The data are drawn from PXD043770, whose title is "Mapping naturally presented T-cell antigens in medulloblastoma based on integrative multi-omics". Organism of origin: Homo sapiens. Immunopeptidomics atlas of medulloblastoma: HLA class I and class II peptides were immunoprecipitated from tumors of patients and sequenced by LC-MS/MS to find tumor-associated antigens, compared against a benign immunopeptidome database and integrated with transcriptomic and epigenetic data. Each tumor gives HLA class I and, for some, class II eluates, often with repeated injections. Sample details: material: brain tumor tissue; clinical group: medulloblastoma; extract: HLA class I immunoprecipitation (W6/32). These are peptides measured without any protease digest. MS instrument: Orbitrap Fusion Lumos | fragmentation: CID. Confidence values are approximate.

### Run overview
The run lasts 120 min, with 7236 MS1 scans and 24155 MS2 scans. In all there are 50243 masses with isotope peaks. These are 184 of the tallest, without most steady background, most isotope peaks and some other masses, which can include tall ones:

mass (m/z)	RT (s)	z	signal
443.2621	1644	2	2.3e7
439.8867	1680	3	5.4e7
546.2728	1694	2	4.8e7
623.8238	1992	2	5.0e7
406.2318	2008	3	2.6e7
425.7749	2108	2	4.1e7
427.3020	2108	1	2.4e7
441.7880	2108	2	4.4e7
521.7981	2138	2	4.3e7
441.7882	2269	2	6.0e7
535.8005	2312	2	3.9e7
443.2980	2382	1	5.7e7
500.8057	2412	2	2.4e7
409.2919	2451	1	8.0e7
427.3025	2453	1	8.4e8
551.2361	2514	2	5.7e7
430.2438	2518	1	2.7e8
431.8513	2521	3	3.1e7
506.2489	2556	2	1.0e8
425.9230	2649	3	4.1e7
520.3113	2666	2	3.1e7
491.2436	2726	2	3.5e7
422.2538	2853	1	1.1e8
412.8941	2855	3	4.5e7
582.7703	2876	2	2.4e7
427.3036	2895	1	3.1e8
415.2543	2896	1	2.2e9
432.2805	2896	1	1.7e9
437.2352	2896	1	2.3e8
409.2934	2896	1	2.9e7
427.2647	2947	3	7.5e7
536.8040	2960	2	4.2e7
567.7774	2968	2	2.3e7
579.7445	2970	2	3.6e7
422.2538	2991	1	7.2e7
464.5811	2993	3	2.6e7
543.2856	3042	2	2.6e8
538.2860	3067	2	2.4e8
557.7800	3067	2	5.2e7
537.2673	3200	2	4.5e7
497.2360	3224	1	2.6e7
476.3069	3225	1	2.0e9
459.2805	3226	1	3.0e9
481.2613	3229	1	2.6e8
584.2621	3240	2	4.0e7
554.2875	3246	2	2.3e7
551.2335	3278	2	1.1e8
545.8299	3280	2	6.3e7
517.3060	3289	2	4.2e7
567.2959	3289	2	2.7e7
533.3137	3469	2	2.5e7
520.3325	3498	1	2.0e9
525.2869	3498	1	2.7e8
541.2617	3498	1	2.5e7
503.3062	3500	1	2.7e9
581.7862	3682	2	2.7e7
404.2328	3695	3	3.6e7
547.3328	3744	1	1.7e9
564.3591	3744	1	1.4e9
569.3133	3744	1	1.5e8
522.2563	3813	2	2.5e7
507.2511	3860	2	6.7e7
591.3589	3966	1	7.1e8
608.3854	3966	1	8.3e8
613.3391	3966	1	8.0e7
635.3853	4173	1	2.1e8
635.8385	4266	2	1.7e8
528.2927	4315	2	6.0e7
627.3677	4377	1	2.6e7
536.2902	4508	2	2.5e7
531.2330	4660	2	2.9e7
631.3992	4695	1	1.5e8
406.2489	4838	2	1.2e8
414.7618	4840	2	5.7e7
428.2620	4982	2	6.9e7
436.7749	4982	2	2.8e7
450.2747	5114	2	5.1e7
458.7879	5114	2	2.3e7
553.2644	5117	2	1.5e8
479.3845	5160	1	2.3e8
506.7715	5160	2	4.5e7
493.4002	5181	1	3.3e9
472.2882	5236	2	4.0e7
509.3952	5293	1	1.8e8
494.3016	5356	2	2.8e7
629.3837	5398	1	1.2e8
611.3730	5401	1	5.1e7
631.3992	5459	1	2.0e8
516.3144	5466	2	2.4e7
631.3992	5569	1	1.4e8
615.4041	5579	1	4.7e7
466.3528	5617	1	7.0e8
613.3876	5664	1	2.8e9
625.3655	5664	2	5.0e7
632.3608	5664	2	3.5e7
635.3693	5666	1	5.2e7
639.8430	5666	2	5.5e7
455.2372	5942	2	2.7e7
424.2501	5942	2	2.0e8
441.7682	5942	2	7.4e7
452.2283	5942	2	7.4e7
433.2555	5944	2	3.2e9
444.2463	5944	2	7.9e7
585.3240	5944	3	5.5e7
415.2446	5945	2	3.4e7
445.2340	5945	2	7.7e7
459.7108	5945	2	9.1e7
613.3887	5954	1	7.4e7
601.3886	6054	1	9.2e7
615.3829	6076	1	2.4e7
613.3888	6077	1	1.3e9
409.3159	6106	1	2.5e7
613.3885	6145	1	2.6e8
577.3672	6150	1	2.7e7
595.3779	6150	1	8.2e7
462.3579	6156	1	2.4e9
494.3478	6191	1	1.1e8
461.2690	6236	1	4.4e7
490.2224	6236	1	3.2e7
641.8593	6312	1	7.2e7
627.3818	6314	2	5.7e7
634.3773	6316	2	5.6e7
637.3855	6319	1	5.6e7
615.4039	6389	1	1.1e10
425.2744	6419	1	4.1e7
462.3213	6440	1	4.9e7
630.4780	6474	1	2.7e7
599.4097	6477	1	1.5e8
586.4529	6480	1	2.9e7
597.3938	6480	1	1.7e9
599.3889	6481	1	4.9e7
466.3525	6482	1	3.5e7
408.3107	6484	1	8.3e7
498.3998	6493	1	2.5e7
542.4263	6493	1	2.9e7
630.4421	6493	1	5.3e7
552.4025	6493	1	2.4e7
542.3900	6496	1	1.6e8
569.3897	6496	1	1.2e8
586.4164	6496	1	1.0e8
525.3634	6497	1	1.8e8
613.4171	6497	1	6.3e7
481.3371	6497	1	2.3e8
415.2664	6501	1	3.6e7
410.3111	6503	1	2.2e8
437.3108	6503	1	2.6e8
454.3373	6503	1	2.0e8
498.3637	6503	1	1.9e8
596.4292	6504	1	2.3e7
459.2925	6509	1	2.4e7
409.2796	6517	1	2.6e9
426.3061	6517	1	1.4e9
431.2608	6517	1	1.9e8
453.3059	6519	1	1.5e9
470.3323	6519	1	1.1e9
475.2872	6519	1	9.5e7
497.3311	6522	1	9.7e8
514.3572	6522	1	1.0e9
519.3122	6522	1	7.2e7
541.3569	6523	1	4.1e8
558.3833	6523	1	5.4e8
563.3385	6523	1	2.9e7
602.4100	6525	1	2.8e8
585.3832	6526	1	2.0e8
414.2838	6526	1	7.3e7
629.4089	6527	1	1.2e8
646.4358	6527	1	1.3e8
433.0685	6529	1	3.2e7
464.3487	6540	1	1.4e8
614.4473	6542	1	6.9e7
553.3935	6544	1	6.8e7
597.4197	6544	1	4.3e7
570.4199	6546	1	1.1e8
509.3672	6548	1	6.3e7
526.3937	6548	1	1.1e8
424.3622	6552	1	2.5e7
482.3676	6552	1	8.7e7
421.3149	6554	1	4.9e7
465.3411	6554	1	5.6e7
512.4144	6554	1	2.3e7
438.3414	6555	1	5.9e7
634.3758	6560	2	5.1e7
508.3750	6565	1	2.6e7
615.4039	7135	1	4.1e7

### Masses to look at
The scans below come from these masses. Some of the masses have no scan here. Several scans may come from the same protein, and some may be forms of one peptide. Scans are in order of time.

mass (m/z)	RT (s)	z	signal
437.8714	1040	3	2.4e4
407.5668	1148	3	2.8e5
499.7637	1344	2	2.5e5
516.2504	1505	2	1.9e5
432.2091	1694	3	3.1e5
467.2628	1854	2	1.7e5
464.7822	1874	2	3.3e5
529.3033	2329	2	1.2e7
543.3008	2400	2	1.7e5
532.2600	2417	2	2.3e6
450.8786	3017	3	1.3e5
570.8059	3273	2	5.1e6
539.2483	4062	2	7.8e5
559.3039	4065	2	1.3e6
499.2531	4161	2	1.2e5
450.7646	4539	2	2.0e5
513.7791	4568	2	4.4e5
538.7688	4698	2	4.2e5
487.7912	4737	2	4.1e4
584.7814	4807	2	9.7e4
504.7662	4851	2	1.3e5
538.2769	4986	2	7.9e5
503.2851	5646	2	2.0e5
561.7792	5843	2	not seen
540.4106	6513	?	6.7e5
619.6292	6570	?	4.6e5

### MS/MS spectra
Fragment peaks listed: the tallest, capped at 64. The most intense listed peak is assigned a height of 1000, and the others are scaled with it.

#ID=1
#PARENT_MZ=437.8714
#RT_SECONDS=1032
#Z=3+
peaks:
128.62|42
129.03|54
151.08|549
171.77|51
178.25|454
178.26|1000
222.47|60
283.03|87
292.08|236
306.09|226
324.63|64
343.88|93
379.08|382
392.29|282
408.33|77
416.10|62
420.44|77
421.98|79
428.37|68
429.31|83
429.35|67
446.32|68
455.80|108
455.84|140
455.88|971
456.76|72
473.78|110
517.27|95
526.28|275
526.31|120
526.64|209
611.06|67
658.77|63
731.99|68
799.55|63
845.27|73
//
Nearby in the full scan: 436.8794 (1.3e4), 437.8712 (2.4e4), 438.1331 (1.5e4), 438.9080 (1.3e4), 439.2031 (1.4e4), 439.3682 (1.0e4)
What each peak is: no assignments
Putative peptide: no peptide assigned

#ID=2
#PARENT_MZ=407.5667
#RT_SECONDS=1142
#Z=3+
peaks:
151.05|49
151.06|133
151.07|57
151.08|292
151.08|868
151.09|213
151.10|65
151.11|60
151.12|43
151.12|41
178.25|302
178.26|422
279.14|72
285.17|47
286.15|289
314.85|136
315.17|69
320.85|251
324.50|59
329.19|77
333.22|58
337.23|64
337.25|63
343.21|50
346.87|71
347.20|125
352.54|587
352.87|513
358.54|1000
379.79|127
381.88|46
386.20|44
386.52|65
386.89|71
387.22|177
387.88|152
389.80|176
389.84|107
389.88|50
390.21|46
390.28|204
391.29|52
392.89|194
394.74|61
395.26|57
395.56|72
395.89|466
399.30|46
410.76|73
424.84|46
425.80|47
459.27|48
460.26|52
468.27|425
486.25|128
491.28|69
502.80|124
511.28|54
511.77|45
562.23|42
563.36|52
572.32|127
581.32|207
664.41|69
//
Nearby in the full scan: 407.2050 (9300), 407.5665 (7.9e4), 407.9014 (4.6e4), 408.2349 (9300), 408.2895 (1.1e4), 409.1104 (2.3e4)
What each peak is: 279.14 -> b4++; 286.15 -> b2; 410.76 -> y6++; 459.27 -> y7-H2O++; 468.27 -> y7++; 563.36 -> y4; 664.41 -> y5
Putative peptide: REDRTKRLF 0.90
Protein: SH3 and multiple ankyrin repeat domains protein 3 (SHANK3, Q9BYB0)

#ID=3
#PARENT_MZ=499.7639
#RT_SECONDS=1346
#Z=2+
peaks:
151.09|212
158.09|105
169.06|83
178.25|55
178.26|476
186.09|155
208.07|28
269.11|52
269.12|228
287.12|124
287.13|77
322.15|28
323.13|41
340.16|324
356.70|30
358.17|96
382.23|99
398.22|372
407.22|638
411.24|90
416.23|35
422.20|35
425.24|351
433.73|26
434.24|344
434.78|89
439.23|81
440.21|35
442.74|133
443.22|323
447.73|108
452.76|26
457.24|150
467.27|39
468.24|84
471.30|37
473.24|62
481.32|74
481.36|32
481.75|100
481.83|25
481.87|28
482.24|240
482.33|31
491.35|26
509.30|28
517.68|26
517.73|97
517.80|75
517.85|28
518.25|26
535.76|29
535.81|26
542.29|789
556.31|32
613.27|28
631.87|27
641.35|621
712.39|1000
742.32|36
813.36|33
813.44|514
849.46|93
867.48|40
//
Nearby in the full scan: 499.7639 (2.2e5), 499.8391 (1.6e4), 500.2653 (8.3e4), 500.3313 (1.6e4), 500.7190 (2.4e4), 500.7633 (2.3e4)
What each peak is: 158.09 -> a2; 169.06 -> b2-NH3; 186.09 -> b2; 269.11 -> y2-H2O; 269.12 -> b3-H2O; 287.12 -> y2; 287.13 -> b3; 340.16 -> b4-H2O; 356.70 -> y6++; 358.17 -> b4; 398.22 -> y7-H2O++; 407.22 -> y7++; 416.23 -> b8-H2O++; 425.24 -> b8++; 433.73 -> y8-H2O++; 439.23 -> b5-H2O; 440.21 -> b5-NH3; 442.74 -> y8++; 443.22 -> y3; 457.24 -> b5; 542.29 -> y4; 556.31 -> b6; 641.35 -> y5; 712.39 -> y6; 813.44 -> y7; 849.46 -> b8
Putative peptide: NATAVVRHM 0.99
Protein: Calcium/calmodulin-dependent protein kinase type 1D (CAMK1D, Q8IU85) (or a close relative)

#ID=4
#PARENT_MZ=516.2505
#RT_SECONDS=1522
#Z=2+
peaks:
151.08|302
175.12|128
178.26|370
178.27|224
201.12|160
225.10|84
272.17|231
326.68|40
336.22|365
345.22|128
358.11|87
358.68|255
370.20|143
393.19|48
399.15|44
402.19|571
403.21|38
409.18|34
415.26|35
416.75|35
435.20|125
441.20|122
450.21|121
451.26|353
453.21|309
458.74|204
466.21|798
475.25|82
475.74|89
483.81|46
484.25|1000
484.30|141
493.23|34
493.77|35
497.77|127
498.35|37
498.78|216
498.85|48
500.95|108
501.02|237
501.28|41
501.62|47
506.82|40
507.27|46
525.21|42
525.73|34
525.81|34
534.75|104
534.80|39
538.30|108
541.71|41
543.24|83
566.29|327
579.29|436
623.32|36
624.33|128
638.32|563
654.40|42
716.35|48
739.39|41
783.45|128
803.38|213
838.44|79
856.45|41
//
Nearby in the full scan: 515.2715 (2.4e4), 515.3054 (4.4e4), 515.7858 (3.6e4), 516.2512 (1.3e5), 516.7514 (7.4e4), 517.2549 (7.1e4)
What each peak is: 175.12 -> y1; 201.12 -> a2; 326.68 -> y6-CH4SO++; 358.68 -> y6++; 370.20 -> y7-CH4SO++; 393.19 -> y7-H2O++; 402.19 -> y7++; 409.18 -> y3; 435.20 -> b4-H2O; 451.26 -> int ISHI; 453.21 -> b4; 458.74 -> y8++; 466.21 -> y4; 484.25 -> prec-CH4SO++; 538.30 -> a5; 566.29 -> b5; 579.29 -> y5; 623.32 -> b6; 716.35 -> y6; 739.39 -> y7-CH4SO; 803.38 -> y7
Putative peptide: DISHIGSM[+15.9949]R 0.99
Protein: Core histone macro-H2A.2 (MACROH2A2, Q9P0M6)

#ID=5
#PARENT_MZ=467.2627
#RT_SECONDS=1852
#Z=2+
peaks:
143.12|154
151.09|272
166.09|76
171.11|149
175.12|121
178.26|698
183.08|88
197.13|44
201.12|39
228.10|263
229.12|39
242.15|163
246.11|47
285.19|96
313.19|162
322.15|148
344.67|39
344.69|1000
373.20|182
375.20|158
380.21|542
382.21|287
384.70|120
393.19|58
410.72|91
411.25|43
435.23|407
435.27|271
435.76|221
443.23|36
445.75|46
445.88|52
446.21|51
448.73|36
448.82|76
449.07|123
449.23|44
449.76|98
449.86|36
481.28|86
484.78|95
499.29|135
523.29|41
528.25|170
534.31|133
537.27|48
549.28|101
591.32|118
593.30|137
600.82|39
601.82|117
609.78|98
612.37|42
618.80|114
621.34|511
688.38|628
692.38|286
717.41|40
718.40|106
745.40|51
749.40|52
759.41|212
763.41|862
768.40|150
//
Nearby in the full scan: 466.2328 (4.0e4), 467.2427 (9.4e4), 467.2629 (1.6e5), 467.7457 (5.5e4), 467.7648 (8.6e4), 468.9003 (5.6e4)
What each peak is: 143.12 -> a2; 171.11 -> b2; 175.12 -> y1; 242.15 -> b3; 285.19 -> a4; 313.19 -> b4; 322.15 -> y2; 373.20 -> y7-H2O++; 382.21 -> y7++; 435.23 -> y3; 481.28 -> b6-H2O; 499.29 -> b6; 534.31 -> y4; 612.37 -> b7; 621.34 -> y5; 692.38 -> y6; 745.40 -> y7-H2O; 759.41 -> b8; 763.41 -> y7
Putative peptide: AVAASVIM[+15.9949]R 0.99
Protein: Butyrophilin subfamily 3 member A1 (BTN3A1, O00481) (or a close relative)
Likely co-fragmented peptide: SSAPPRTAF (2+), giving 166.09 -> y1; 246.11 -> b3; 591.32 -> y5; 688.38 -> y6; 768.40 -> b8

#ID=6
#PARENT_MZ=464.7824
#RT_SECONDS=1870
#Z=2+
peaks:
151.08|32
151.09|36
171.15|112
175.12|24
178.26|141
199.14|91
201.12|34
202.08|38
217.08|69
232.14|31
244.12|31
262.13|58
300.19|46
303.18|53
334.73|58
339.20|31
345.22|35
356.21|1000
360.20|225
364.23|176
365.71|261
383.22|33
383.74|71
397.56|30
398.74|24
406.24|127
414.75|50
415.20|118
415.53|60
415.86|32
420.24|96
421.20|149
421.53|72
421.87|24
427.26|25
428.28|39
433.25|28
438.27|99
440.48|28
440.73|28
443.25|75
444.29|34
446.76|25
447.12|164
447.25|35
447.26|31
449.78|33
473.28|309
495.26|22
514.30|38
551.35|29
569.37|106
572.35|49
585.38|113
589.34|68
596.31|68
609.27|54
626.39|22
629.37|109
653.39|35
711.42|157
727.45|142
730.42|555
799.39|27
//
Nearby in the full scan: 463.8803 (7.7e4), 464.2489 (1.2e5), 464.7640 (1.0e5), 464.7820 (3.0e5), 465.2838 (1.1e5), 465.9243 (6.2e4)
What each peak is: 171.15 -> a2; 175.12 -> y1; 199.14 -> b2; 300.19 -> b3; 303.18 -> y2; 339.20 -> b4-H2O; 360.20 -> y3; 365.71 -> y7++; 406.24 -> y8-H2O++; 438.27 -> b5-H2O; 473.28 -> y4; 551.35 -> b6-H2O; 569.37 -> b6; 572.35 -> y5; 626.39 -> b7; 629.37 -> y6; 730.42 -> y7
Putative peptide: VVTGVIGQR 0.99
Protein: Guanylate cyclase soluble subunit beta-1 (GUCY1B1, Q02153)

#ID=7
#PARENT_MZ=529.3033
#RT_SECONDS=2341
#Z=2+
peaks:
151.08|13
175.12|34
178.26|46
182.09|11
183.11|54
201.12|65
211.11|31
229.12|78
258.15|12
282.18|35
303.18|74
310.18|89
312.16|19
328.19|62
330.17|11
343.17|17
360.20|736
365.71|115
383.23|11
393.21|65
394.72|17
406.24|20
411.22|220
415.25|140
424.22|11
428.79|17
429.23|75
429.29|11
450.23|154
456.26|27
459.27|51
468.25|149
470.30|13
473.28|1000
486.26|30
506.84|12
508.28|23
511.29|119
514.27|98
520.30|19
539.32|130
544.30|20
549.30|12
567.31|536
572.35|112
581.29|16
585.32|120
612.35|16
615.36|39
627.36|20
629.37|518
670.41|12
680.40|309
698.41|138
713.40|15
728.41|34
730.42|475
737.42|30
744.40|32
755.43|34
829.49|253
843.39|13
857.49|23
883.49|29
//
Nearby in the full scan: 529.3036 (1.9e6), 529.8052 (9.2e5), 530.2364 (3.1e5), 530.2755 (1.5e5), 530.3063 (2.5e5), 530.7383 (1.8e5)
Compared with scan 6, the neutral mass is about 129.04 Da heavier. Recurring here: that scan's y1, y2, y3, y4, y5, y6, y7 and y7++. Moved by the same mass: that scan's b2 to 328.19 (b3 here), b3 to 429.23 (b4 here), b6 to 698.41 (b7 here), b7 to 755.43 (b8 here).
What each peak is: 175.12 -> y1; 201.12 -> a2; 211.11 -> b2-H2O; 229.12 -> b2; 258.15 -> int VTG; 303.18 -> y2; 310.18 -> b3-H2O; 328.19 -> b3; 343.17 -> y3-NH3; 360.20 -> y3; 365.71 -> y7++; 406.24 -> y8-H2O++; 411.22 -> b4-H2O; 415.25 -> y8++; 429.23 -> b4; 456.26 -> y4-NH3; 468.25 -> b5-H2O; 473.28 -> y4; 486.26 -> b5; 520.30 -> prec-H2O++; 567.31 -> b6-H2O; 572.35 -> y5; 585.32 -> b6; 612.35 -> y6-NH3; 629.37 -> y6; 670.41 -> a7; 680.40 -> b7-H2O; 698.41 -> b7; 713.40 -> y7-NH3; 730.42 -> y7; 737.42 -> b8-H2O; 755.43 -> b8; 829.49 -> y8; 883.49 -> b9
Putative peptide: EVVTGVIGQR 0.99
Protein: Guanylate cyclase soluble subunit beta-1 (GUCY1B1, Q02153)

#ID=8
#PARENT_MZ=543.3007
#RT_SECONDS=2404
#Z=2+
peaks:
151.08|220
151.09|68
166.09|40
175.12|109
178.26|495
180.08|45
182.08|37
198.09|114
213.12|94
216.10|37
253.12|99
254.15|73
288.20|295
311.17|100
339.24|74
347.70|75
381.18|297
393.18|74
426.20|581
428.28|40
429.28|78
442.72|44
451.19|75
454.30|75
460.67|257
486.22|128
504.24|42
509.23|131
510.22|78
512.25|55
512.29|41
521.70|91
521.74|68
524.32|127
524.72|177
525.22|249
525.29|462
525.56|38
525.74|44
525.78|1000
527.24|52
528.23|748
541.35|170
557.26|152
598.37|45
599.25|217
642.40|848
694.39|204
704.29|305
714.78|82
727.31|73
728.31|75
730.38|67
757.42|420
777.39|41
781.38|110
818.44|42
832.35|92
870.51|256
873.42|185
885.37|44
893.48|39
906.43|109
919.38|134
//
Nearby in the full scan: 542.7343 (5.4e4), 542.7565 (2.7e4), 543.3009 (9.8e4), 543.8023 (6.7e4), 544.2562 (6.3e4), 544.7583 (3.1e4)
What each peak is: 175.12 -> y1; 198.09 -> b2-H2O; 216.10 -> b2; 254.15 -> int PGV; 288.20 -> y2; 311.17 -> b3-H2O; 426.20 -> b4-H2O; 524.32 -> y5-NH3; 527.24 -> b5-H2O; 528.23 -> b5-NH3; 541.35 -> y5; 642.40 -> y6; 757.42 -> y7; 781.38 -> b8-NH3; 870.51 -> y8; 893.48 -> b9-H2O
Putative peptide: QSIDTPGVIR 0.99
Protein: Paired amphipathic helix protein Sin3b (SIN3B, O75182)

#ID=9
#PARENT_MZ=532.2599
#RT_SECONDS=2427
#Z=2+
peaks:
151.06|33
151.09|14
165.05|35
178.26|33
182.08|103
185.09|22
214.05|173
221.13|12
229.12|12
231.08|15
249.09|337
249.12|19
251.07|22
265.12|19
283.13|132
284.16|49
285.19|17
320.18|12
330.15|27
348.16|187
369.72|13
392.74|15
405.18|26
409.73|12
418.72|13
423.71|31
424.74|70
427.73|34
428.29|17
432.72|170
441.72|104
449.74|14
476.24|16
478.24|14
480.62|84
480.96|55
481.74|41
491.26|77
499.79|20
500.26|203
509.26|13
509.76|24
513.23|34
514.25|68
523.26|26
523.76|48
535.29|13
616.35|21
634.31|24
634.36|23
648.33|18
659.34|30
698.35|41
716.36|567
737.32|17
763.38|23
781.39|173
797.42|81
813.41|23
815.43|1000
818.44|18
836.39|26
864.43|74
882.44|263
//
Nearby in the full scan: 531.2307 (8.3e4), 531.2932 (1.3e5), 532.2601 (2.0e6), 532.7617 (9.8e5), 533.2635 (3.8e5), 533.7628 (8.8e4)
What each peak is: 182.08 -> y1; 185.09 -> b2-CH4SO; 221.13 -> int TF-CO; 231.08 -> b2-H2O; 249.09 -> b2; 249.12 -> int TF; 265.12 -> y2-H2O; 283.13 -> y2; 284.16 -> b3-CH4SO; 285.19 -> int VGK; 330.15 -> b3-H2O; 348.16 -> b3; 405.18 -> b4; 432.72 -> b8-H2O++; 441.72 -> b8++; 449.74 -> y8-CH4SO++; 481.74 -> y8++; 500.26 -> prec-CH4SO++; 513.23 -> y4-H2O; 523.26 -> prec-H2O++; 659.34 -> y5; 698.35 -> y6-H2O; 716.36 -> y6; 763.38 -> b7-H2O; 781.39 -> b7; 797.42 -> y7-H2O; 815.43 -> y7; 818.44 -> b8-CH4SO; 864.43 -> b8-H2O; 882.44 -> b8
Putative peptide: TM[+15.9949]VGKTFTY 0.99
Protein: Lanosterol 14-alpha demethylase (CYP51A1, Q16850)

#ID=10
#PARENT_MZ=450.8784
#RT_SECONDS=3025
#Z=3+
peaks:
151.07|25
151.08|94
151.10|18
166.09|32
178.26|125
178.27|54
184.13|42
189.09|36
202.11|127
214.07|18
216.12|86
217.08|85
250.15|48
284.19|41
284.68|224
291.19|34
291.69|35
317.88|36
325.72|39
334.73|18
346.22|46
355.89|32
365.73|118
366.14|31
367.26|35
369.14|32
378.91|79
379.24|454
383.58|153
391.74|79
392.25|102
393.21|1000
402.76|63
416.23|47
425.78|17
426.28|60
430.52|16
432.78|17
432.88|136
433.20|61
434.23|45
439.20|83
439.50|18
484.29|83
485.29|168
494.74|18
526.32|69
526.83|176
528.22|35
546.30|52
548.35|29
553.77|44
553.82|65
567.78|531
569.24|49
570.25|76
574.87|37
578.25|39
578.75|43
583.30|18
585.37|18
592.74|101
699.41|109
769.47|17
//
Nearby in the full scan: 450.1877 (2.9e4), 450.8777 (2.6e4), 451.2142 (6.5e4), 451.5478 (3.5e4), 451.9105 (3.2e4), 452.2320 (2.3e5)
What each peak is: no assignments
Putative peptide: no reliable match

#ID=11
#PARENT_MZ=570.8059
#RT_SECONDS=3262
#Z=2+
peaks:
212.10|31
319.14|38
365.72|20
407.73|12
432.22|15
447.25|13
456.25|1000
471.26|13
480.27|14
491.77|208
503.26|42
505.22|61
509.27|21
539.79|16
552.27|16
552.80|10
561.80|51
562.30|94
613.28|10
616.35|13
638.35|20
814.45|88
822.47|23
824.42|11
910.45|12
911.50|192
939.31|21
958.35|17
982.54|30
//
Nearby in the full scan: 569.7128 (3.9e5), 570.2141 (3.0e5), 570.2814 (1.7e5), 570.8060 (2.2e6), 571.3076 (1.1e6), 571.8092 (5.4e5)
What each peak is: 212.10 -> b3-H2O; 319.14 -> y2; 407.73 -> y7++; 432.22 -> y3; 447.25 -> y8-H2O++; 456.25 -> y8++; 471.26 -> b10-H2O++; 480.27 -> b10++; 491.77 -> y9++; 503.26 -> y4; 561.80 -> prec-H2O++; 616.35 -> y5; 638.35 -> b7; 814.45 -> y7; 822.47 -> b9; 911.50 -> y8; 982.54 -> y9
Putative peptide: GTAPPTLALHY 0.99
Protein: Protein lyl-1 (LYL1, P12980)

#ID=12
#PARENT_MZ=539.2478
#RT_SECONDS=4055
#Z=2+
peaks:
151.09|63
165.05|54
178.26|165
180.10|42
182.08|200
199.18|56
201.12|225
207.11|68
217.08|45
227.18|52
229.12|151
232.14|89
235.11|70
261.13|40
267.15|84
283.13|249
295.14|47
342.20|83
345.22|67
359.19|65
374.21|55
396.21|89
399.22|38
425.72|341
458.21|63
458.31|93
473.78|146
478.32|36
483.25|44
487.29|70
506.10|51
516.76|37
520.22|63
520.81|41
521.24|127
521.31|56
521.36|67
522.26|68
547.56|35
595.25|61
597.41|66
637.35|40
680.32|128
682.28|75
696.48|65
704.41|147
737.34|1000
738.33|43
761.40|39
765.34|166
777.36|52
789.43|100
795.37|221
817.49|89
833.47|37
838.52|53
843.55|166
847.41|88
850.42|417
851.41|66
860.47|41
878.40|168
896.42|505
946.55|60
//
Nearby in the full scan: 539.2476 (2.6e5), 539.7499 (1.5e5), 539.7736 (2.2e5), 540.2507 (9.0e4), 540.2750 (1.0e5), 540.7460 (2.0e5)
What each peak is: 182.08 -> y1; 267.15 -> a2; 283.13 -> y2; 295.14 -> b2; 359.19 -> int GSLT; 396.21 -> y3; 483.25 -> y4; 520.22 -> b5-H2O; 522.26 -> y5-H2O; 595.25 -> b6; 682.28 -> b7; 765.34 -> y8-H2O; 777.36 -> b8-H2O; 795.37 -> b8; 878.40 -> b9-H2O; 896.42 -> b9
Putative peptide: FFGGEGSLTY 0.99
Protein: MANSC domain-containing protein 1 (MANSC1, Q9H8J5)
Likely co-fragmented peptide: YAFVRPVIL (2+), giving 235.11 -> b2; 597.41 -> y5; 637.35 -> b5; 696.48 -> y6; 833.47 -> b7; 843.55 -> y7; 946.55 -> b8

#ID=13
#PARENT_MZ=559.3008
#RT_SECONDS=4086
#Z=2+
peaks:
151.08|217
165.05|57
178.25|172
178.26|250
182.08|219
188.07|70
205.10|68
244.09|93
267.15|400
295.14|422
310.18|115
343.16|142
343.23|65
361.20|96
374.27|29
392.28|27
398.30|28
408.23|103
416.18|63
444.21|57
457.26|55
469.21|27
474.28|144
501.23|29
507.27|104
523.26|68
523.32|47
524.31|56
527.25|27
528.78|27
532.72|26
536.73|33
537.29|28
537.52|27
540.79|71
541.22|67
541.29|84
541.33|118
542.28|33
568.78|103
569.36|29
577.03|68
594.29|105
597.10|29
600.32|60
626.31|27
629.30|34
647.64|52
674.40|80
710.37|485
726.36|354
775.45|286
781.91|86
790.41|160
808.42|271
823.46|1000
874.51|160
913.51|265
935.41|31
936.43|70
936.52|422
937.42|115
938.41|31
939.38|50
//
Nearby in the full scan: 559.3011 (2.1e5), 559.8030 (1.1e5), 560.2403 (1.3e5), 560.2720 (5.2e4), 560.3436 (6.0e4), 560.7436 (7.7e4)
What each peak is: 182.08 -> y1; 267.15 -> a2; 295.14 -> b2; 310.18 -> y2; 343.23 -> int TLK; 408.23 -> b3; 524.31 -> y4; 594.29 -> b5; 710.37 -> y6; 790.41 -> b7-H2O; 808.42 -> b7; 823.46 -> y7; 936.52 -> b8
Putative peptide: FFLGETLKY 0.99
Protein: Endoplasmic reticulum mannosyl-oligosaccharide 1,2-alpha-mannosidase (MAN1B1, Q9UKM7)
Likely co-fragmented peptide: NEVTSILRW (2+), giving 205.10 -> y1; 244.09 -> b2; 343.16 -> b3; 361.20 -> y2; 444.21 -> b4; 474.28 -> y3; 674.40 -> y5; 775.45 -> y6; 874.51 -> y7; 913.51 -> b8

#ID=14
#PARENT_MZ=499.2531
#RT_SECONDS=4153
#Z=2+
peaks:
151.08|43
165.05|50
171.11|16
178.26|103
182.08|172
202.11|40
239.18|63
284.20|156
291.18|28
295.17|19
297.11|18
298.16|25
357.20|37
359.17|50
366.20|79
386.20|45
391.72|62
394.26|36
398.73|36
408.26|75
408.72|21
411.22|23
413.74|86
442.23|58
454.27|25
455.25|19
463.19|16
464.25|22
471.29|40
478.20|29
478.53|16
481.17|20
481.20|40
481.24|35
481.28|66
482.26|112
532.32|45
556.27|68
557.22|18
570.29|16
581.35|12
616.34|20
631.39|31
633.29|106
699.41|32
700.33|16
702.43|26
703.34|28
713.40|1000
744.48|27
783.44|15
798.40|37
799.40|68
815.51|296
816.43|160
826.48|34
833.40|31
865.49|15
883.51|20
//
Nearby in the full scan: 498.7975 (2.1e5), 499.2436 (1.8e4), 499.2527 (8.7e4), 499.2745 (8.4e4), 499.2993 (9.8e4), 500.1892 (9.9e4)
What each peak is: 171.11 -> b2; 182.08 -> y1; 295.17 -> y2; 442.23 -> b5; 556.27 -> b6; 703.34 -> b7; 799.40 -> b8-NH3; 816.43 -> b8
Putative peptide: AVVDGNFLY 0.95
Protein: Kelch domain-containing protein 1 (KLHDC1, Q8N7A1)
Likely co-fragmented peptide: LGIPLHLAY (2+), giving 284.20 -> b3; 366.20 -> y3; 616.34 -> y5; 631.39 -> b6; 713.40 -> y6; 744.48 -> b7; 815.51 -> b8; 826.48 -> y7; 883.51 -> y8

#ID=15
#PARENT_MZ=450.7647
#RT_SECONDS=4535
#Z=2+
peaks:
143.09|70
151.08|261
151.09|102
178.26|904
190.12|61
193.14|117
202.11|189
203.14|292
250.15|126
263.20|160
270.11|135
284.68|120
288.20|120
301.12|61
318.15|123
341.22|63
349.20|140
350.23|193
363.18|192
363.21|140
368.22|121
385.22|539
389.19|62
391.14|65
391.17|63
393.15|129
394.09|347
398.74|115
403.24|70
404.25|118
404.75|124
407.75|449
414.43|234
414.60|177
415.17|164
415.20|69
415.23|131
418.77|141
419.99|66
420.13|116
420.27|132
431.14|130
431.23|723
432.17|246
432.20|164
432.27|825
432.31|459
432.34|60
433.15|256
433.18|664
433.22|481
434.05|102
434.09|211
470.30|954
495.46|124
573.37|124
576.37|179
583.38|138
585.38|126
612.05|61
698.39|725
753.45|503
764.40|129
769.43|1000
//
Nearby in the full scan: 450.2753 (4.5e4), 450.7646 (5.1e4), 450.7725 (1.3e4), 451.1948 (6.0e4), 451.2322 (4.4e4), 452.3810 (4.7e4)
What each peak is: 203.14 -> y2; 318.15 -> b3; 403.24 -> a4; 431.23 -> b4; 470.30 -> y5; 583.38 -> y6; 698.39 -> b7; 769.43 -> b8
Putative peptide: LTCLVPAAL 0.98
Protein: N-acetylaspartate synthetase (NAT8L, Q8N9F0)

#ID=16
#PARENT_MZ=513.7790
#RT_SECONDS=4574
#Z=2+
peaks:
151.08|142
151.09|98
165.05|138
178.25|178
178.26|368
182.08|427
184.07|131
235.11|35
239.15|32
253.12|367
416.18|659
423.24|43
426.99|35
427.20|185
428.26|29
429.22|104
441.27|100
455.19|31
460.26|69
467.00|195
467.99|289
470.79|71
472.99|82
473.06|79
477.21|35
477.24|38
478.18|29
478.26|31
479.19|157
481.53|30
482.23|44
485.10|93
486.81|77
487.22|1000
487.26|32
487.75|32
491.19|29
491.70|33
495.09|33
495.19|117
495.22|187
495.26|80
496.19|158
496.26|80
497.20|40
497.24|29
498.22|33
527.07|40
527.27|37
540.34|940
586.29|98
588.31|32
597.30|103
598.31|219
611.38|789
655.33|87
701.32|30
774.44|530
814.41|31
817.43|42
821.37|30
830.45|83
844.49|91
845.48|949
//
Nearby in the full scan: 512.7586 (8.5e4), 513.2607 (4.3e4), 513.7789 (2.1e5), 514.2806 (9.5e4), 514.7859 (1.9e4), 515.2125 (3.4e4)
What each peak is: 182.08 -> y1; 235.11 -> y2-H2O; 253.12 -> y2; 416.18 -> y3; 441.27 -> b4; 487.22 -> y4; 540.34 -> b5; 586.29 -> y5; 611.38 -> b6; 701.32 -> y6; 774.44 -> b7; 845.48 -> b8
Putative peptide: VLLDVAYAY 0.99
Protein: FAST kinase domain-containing protein 4 (TBRG4, Q969Z0)

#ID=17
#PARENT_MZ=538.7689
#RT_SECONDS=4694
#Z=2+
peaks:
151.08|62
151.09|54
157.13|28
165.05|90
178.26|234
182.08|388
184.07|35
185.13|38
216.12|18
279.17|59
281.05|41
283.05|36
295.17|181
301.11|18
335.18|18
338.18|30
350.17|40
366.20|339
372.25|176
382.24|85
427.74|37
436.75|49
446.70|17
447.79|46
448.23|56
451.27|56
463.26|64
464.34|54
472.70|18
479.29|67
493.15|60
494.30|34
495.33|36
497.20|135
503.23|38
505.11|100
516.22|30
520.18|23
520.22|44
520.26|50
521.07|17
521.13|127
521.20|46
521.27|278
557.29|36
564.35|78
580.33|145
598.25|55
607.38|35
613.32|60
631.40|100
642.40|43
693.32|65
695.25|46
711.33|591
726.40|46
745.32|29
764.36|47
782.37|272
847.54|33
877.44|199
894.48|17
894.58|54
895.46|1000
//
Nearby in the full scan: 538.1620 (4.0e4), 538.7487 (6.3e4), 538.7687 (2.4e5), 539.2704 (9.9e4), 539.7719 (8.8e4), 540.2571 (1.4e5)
What each peak is: 157.13 -> int IA-CO; 182.08 -> y1; 185.13 -> int IA; 295.17 -> y2; 366.20 -> y3; 479.29 -> y4; 497.20 -> b4; 580.33 -> y5; 598.25 -> b5; 693.32 -> b6-H2O; 711.33 -> b6; 764.36 -> b7-H2O; 782.37 -> b7; 877.44 -> b8-H2O; 895.46 -> b8
Putative peptide: YFGETIALY 0.99
Protein: Anoctamin-10 (ANO10, Q9NW15)

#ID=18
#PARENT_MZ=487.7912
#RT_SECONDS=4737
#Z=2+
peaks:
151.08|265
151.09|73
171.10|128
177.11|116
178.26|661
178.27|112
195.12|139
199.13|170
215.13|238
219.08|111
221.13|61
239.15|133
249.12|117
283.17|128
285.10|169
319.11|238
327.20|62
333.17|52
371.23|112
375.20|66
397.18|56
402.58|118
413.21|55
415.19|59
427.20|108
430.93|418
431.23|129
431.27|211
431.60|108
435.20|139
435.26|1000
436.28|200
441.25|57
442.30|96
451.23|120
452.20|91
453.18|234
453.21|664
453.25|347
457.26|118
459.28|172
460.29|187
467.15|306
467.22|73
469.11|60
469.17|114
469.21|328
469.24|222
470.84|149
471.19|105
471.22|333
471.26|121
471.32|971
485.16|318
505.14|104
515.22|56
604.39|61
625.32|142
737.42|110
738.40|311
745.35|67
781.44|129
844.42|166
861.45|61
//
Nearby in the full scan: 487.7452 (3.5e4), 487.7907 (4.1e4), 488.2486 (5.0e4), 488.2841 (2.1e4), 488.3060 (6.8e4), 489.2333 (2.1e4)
What each peak is: no assignments
Putative peptide: none found

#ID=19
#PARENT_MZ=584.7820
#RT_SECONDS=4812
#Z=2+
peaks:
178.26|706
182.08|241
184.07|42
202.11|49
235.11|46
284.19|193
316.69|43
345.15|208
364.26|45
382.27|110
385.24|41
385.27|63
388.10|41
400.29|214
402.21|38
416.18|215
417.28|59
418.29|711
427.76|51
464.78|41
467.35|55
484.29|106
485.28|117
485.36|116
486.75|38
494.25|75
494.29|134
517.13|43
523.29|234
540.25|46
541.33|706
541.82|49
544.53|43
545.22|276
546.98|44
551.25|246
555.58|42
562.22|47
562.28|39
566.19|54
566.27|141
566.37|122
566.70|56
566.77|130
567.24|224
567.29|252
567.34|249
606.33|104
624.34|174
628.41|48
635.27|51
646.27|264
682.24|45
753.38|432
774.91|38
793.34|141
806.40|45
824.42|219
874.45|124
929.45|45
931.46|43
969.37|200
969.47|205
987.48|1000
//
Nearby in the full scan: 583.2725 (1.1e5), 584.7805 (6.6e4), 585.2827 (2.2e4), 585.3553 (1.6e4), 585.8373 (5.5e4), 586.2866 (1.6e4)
What each peak is: 182.08 -> y1; 345.15 -> y2; 416.18 -> y3; 523.29 -> b4; 545.22 -> y4; 606.33 -> b5-H2O; 624.34 -> b5; 646.27 -> y5; 753.38 -> b6; 793.34 -> y6; 824.42 -> b7; 969.47 -> b8-H2O; 987.48 -> b8
Putative peptide: VYLFTEAYY 0.99
Protein: Transmembrane protein 161A (TMEM161A, Q9NX61)

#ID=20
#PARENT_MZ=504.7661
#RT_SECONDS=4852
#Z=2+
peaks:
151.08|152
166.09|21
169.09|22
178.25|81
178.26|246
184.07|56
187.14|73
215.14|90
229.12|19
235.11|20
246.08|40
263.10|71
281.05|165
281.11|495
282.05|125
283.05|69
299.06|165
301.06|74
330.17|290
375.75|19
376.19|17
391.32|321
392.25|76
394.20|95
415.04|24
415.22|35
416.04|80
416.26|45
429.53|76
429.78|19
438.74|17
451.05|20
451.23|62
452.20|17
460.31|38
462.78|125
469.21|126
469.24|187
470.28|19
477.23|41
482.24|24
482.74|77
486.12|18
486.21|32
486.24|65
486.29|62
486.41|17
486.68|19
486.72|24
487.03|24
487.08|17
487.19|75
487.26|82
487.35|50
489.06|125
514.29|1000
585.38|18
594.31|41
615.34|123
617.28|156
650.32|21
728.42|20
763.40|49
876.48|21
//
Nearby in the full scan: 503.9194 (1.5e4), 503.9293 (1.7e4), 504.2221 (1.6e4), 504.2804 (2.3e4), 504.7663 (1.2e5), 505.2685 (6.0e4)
What each peak is: 166.09 -> y1; 263.10 -> y2-H2O; 281.11 -> y2; 330.17 -> int TLD; 376.19 -> y3-H2O; 394.20 -> y3; 415.22 -> b4; 477.23 -> y4-H2O; 486.29 -> a5; 514.29 -> b5; 594.31 -> y5; 615.34 -> b6; 728.42 -> b7
Putative peptide: AETLVTLDF 0.99
Protein: Lethal(2) giant larvae protein homolog 1 (LLGL1, Q15334)

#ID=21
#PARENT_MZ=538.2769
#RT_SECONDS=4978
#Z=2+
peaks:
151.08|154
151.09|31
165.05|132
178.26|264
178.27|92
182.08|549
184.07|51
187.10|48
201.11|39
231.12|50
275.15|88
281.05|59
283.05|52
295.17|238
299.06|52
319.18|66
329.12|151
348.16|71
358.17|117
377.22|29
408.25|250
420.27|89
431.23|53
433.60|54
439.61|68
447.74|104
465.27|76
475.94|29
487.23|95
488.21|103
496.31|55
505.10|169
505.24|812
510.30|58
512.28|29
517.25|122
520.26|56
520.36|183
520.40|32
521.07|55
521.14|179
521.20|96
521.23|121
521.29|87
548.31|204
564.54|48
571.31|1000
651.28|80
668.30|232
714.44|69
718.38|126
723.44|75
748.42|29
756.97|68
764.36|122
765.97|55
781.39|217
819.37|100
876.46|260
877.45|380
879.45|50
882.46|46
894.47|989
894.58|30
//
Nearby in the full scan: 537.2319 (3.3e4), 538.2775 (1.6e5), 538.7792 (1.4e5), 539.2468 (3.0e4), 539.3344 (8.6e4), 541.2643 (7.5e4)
What each peak is: 182.08 -> y1; 295.17 -> y2; 358.17 -> b4; 408.25 -> y3; 487.23 -> b5-H2O; 488.21 -> b5-NH3; 505.24 -> b5; 571.31 -> y4; 651.28 -> b6-NH3; 668.30 -> b6; 718.38 -> y5; 764.36 -> b7-NH3; 781.39 -> b7; 876.46 -> b8-H2O; 877.45 -> b8-NH3; 894.47 -> b8
Putative peptide: SVGNFYLLY 0.99
Protein: Dol-P-Glc:Glc(2)Man(9)GlcNAc(2)-PP-Dol alpha-1,2-glucosyltransferase (ALG10, Q5BKT4) (or a close relative)

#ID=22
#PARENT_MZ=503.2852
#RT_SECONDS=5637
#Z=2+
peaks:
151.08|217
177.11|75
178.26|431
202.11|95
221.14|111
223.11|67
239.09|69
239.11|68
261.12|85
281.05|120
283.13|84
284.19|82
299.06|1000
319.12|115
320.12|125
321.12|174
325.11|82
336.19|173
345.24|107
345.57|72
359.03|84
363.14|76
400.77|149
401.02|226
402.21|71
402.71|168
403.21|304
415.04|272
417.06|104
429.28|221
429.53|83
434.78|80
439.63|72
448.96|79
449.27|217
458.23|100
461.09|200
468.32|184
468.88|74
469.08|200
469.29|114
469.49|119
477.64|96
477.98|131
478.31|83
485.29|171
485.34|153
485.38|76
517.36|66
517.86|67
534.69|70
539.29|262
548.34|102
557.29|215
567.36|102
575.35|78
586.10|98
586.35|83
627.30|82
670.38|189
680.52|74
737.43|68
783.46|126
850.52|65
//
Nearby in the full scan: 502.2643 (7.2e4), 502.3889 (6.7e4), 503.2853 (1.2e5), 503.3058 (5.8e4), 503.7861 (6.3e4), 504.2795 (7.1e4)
What each peak is: 223.11 -> y2; 336.19 -> y3; 449.27 -> y4; 458.23 -> b4; 539.29 -> b5-H2O; 548.34 -> y5; 557.29 -> b5; 670.38 -> b6; 783.46 -> b7
Putative peptide: SELQVLLGF 0.99
Protein: E3 SUMO-protein ligase PIAS3 (PIAS3, Q9Y6X2) (or a close relative)

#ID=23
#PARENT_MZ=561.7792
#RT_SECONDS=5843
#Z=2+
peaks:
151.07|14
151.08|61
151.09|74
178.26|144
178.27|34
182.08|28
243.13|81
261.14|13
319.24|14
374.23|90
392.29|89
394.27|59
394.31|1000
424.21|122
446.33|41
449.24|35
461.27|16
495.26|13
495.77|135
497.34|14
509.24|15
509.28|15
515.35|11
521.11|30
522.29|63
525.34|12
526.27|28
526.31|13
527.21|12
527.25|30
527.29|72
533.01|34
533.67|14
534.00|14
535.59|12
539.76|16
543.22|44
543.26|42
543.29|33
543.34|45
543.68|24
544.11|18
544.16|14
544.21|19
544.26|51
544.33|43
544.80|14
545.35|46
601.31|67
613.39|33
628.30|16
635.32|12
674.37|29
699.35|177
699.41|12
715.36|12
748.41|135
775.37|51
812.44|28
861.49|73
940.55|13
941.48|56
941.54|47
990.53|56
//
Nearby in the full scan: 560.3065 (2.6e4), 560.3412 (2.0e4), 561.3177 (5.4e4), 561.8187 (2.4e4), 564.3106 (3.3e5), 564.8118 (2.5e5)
What each peak is: 182.08 -> y1; 424.21 -> y3; 495.26 -> b4; 628.30 -> y5; 699.35 -> b6; 775.37 -> y6; 812.44 -> b7; 941.48 -> b8
Putative peptide: ALYFGFLEY 0.90
Protein: Anoctamin-10 (ANO10, Q9NW15)

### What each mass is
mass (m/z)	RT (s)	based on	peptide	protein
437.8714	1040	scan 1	unlabelled	-
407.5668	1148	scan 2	REDRTKRLF	SHANK3
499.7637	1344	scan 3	NATAVVRHM	CAMK1D (or a close relative)
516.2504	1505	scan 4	DISHIGSM[+15.9949]R	MACROH2A2
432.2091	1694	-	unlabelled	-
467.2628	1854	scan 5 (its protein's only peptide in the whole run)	AVAASVIM[+15.9949]R	BTN3A1 (or a close relative) (rests on one peptide)
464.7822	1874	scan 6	VVTGVIGQR	GUCY1B1
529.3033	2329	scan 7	EVVTGVIGQR	GUCY1B1
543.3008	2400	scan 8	QSIDTPGVIR	SIN3B
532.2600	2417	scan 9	TM[+15.9949]VGKTFTY	CYP51A1
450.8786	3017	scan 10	unlabelled	-
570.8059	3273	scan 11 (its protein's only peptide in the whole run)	GTAPPTLALHY	LYL1 (rests on one peptide)
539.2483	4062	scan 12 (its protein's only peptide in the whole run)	FFGGEGSLTY	MANSC1 (rests on one peptide)
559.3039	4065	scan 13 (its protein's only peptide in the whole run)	FFLGETLKY	MAN1B1 (rests on one peptide)
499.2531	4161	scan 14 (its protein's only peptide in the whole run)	AVVDGNFLY	KLHDC1 (rests on one peptide)
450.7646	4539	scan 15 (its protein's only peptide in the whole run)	LTCLVPAAL	NAT8L (rests on one peptide)
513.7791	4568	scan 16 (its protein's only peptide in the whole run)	VLLDVAYAY	TBRG4 (rests on one peptide)
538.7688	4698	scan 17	YFGETIALY	ANO10
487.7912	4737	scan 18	unlabelled	-
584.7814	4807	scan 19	VYLFTEAYY	TMEM161A
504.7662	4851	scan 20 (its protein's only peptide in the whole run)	AETLVTLDF	LLGL1 (rests on one peptide)
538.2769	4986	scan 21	SVGNFYLLY	ALG10 (or a close relative)
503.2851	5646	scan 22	SELQVLLGF	PIAS3 (or a close relative)
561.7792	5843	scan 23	ALYFGFLEY	ANO10
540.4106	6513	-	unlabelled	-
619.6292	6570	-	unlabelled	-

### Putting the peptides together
- Scans 6 and 7: 2 peptides of Guanylate cyclase soluble subunit beta-1 (GUCY1B1, Q02153). These scans cover residues 527-536 of its 619 residues.
- Scans 17 and 23: 2 peptides of Anoctamin-10 (ANO10, Q9NW15). These scans cover residues 203-217 of its 660 residues.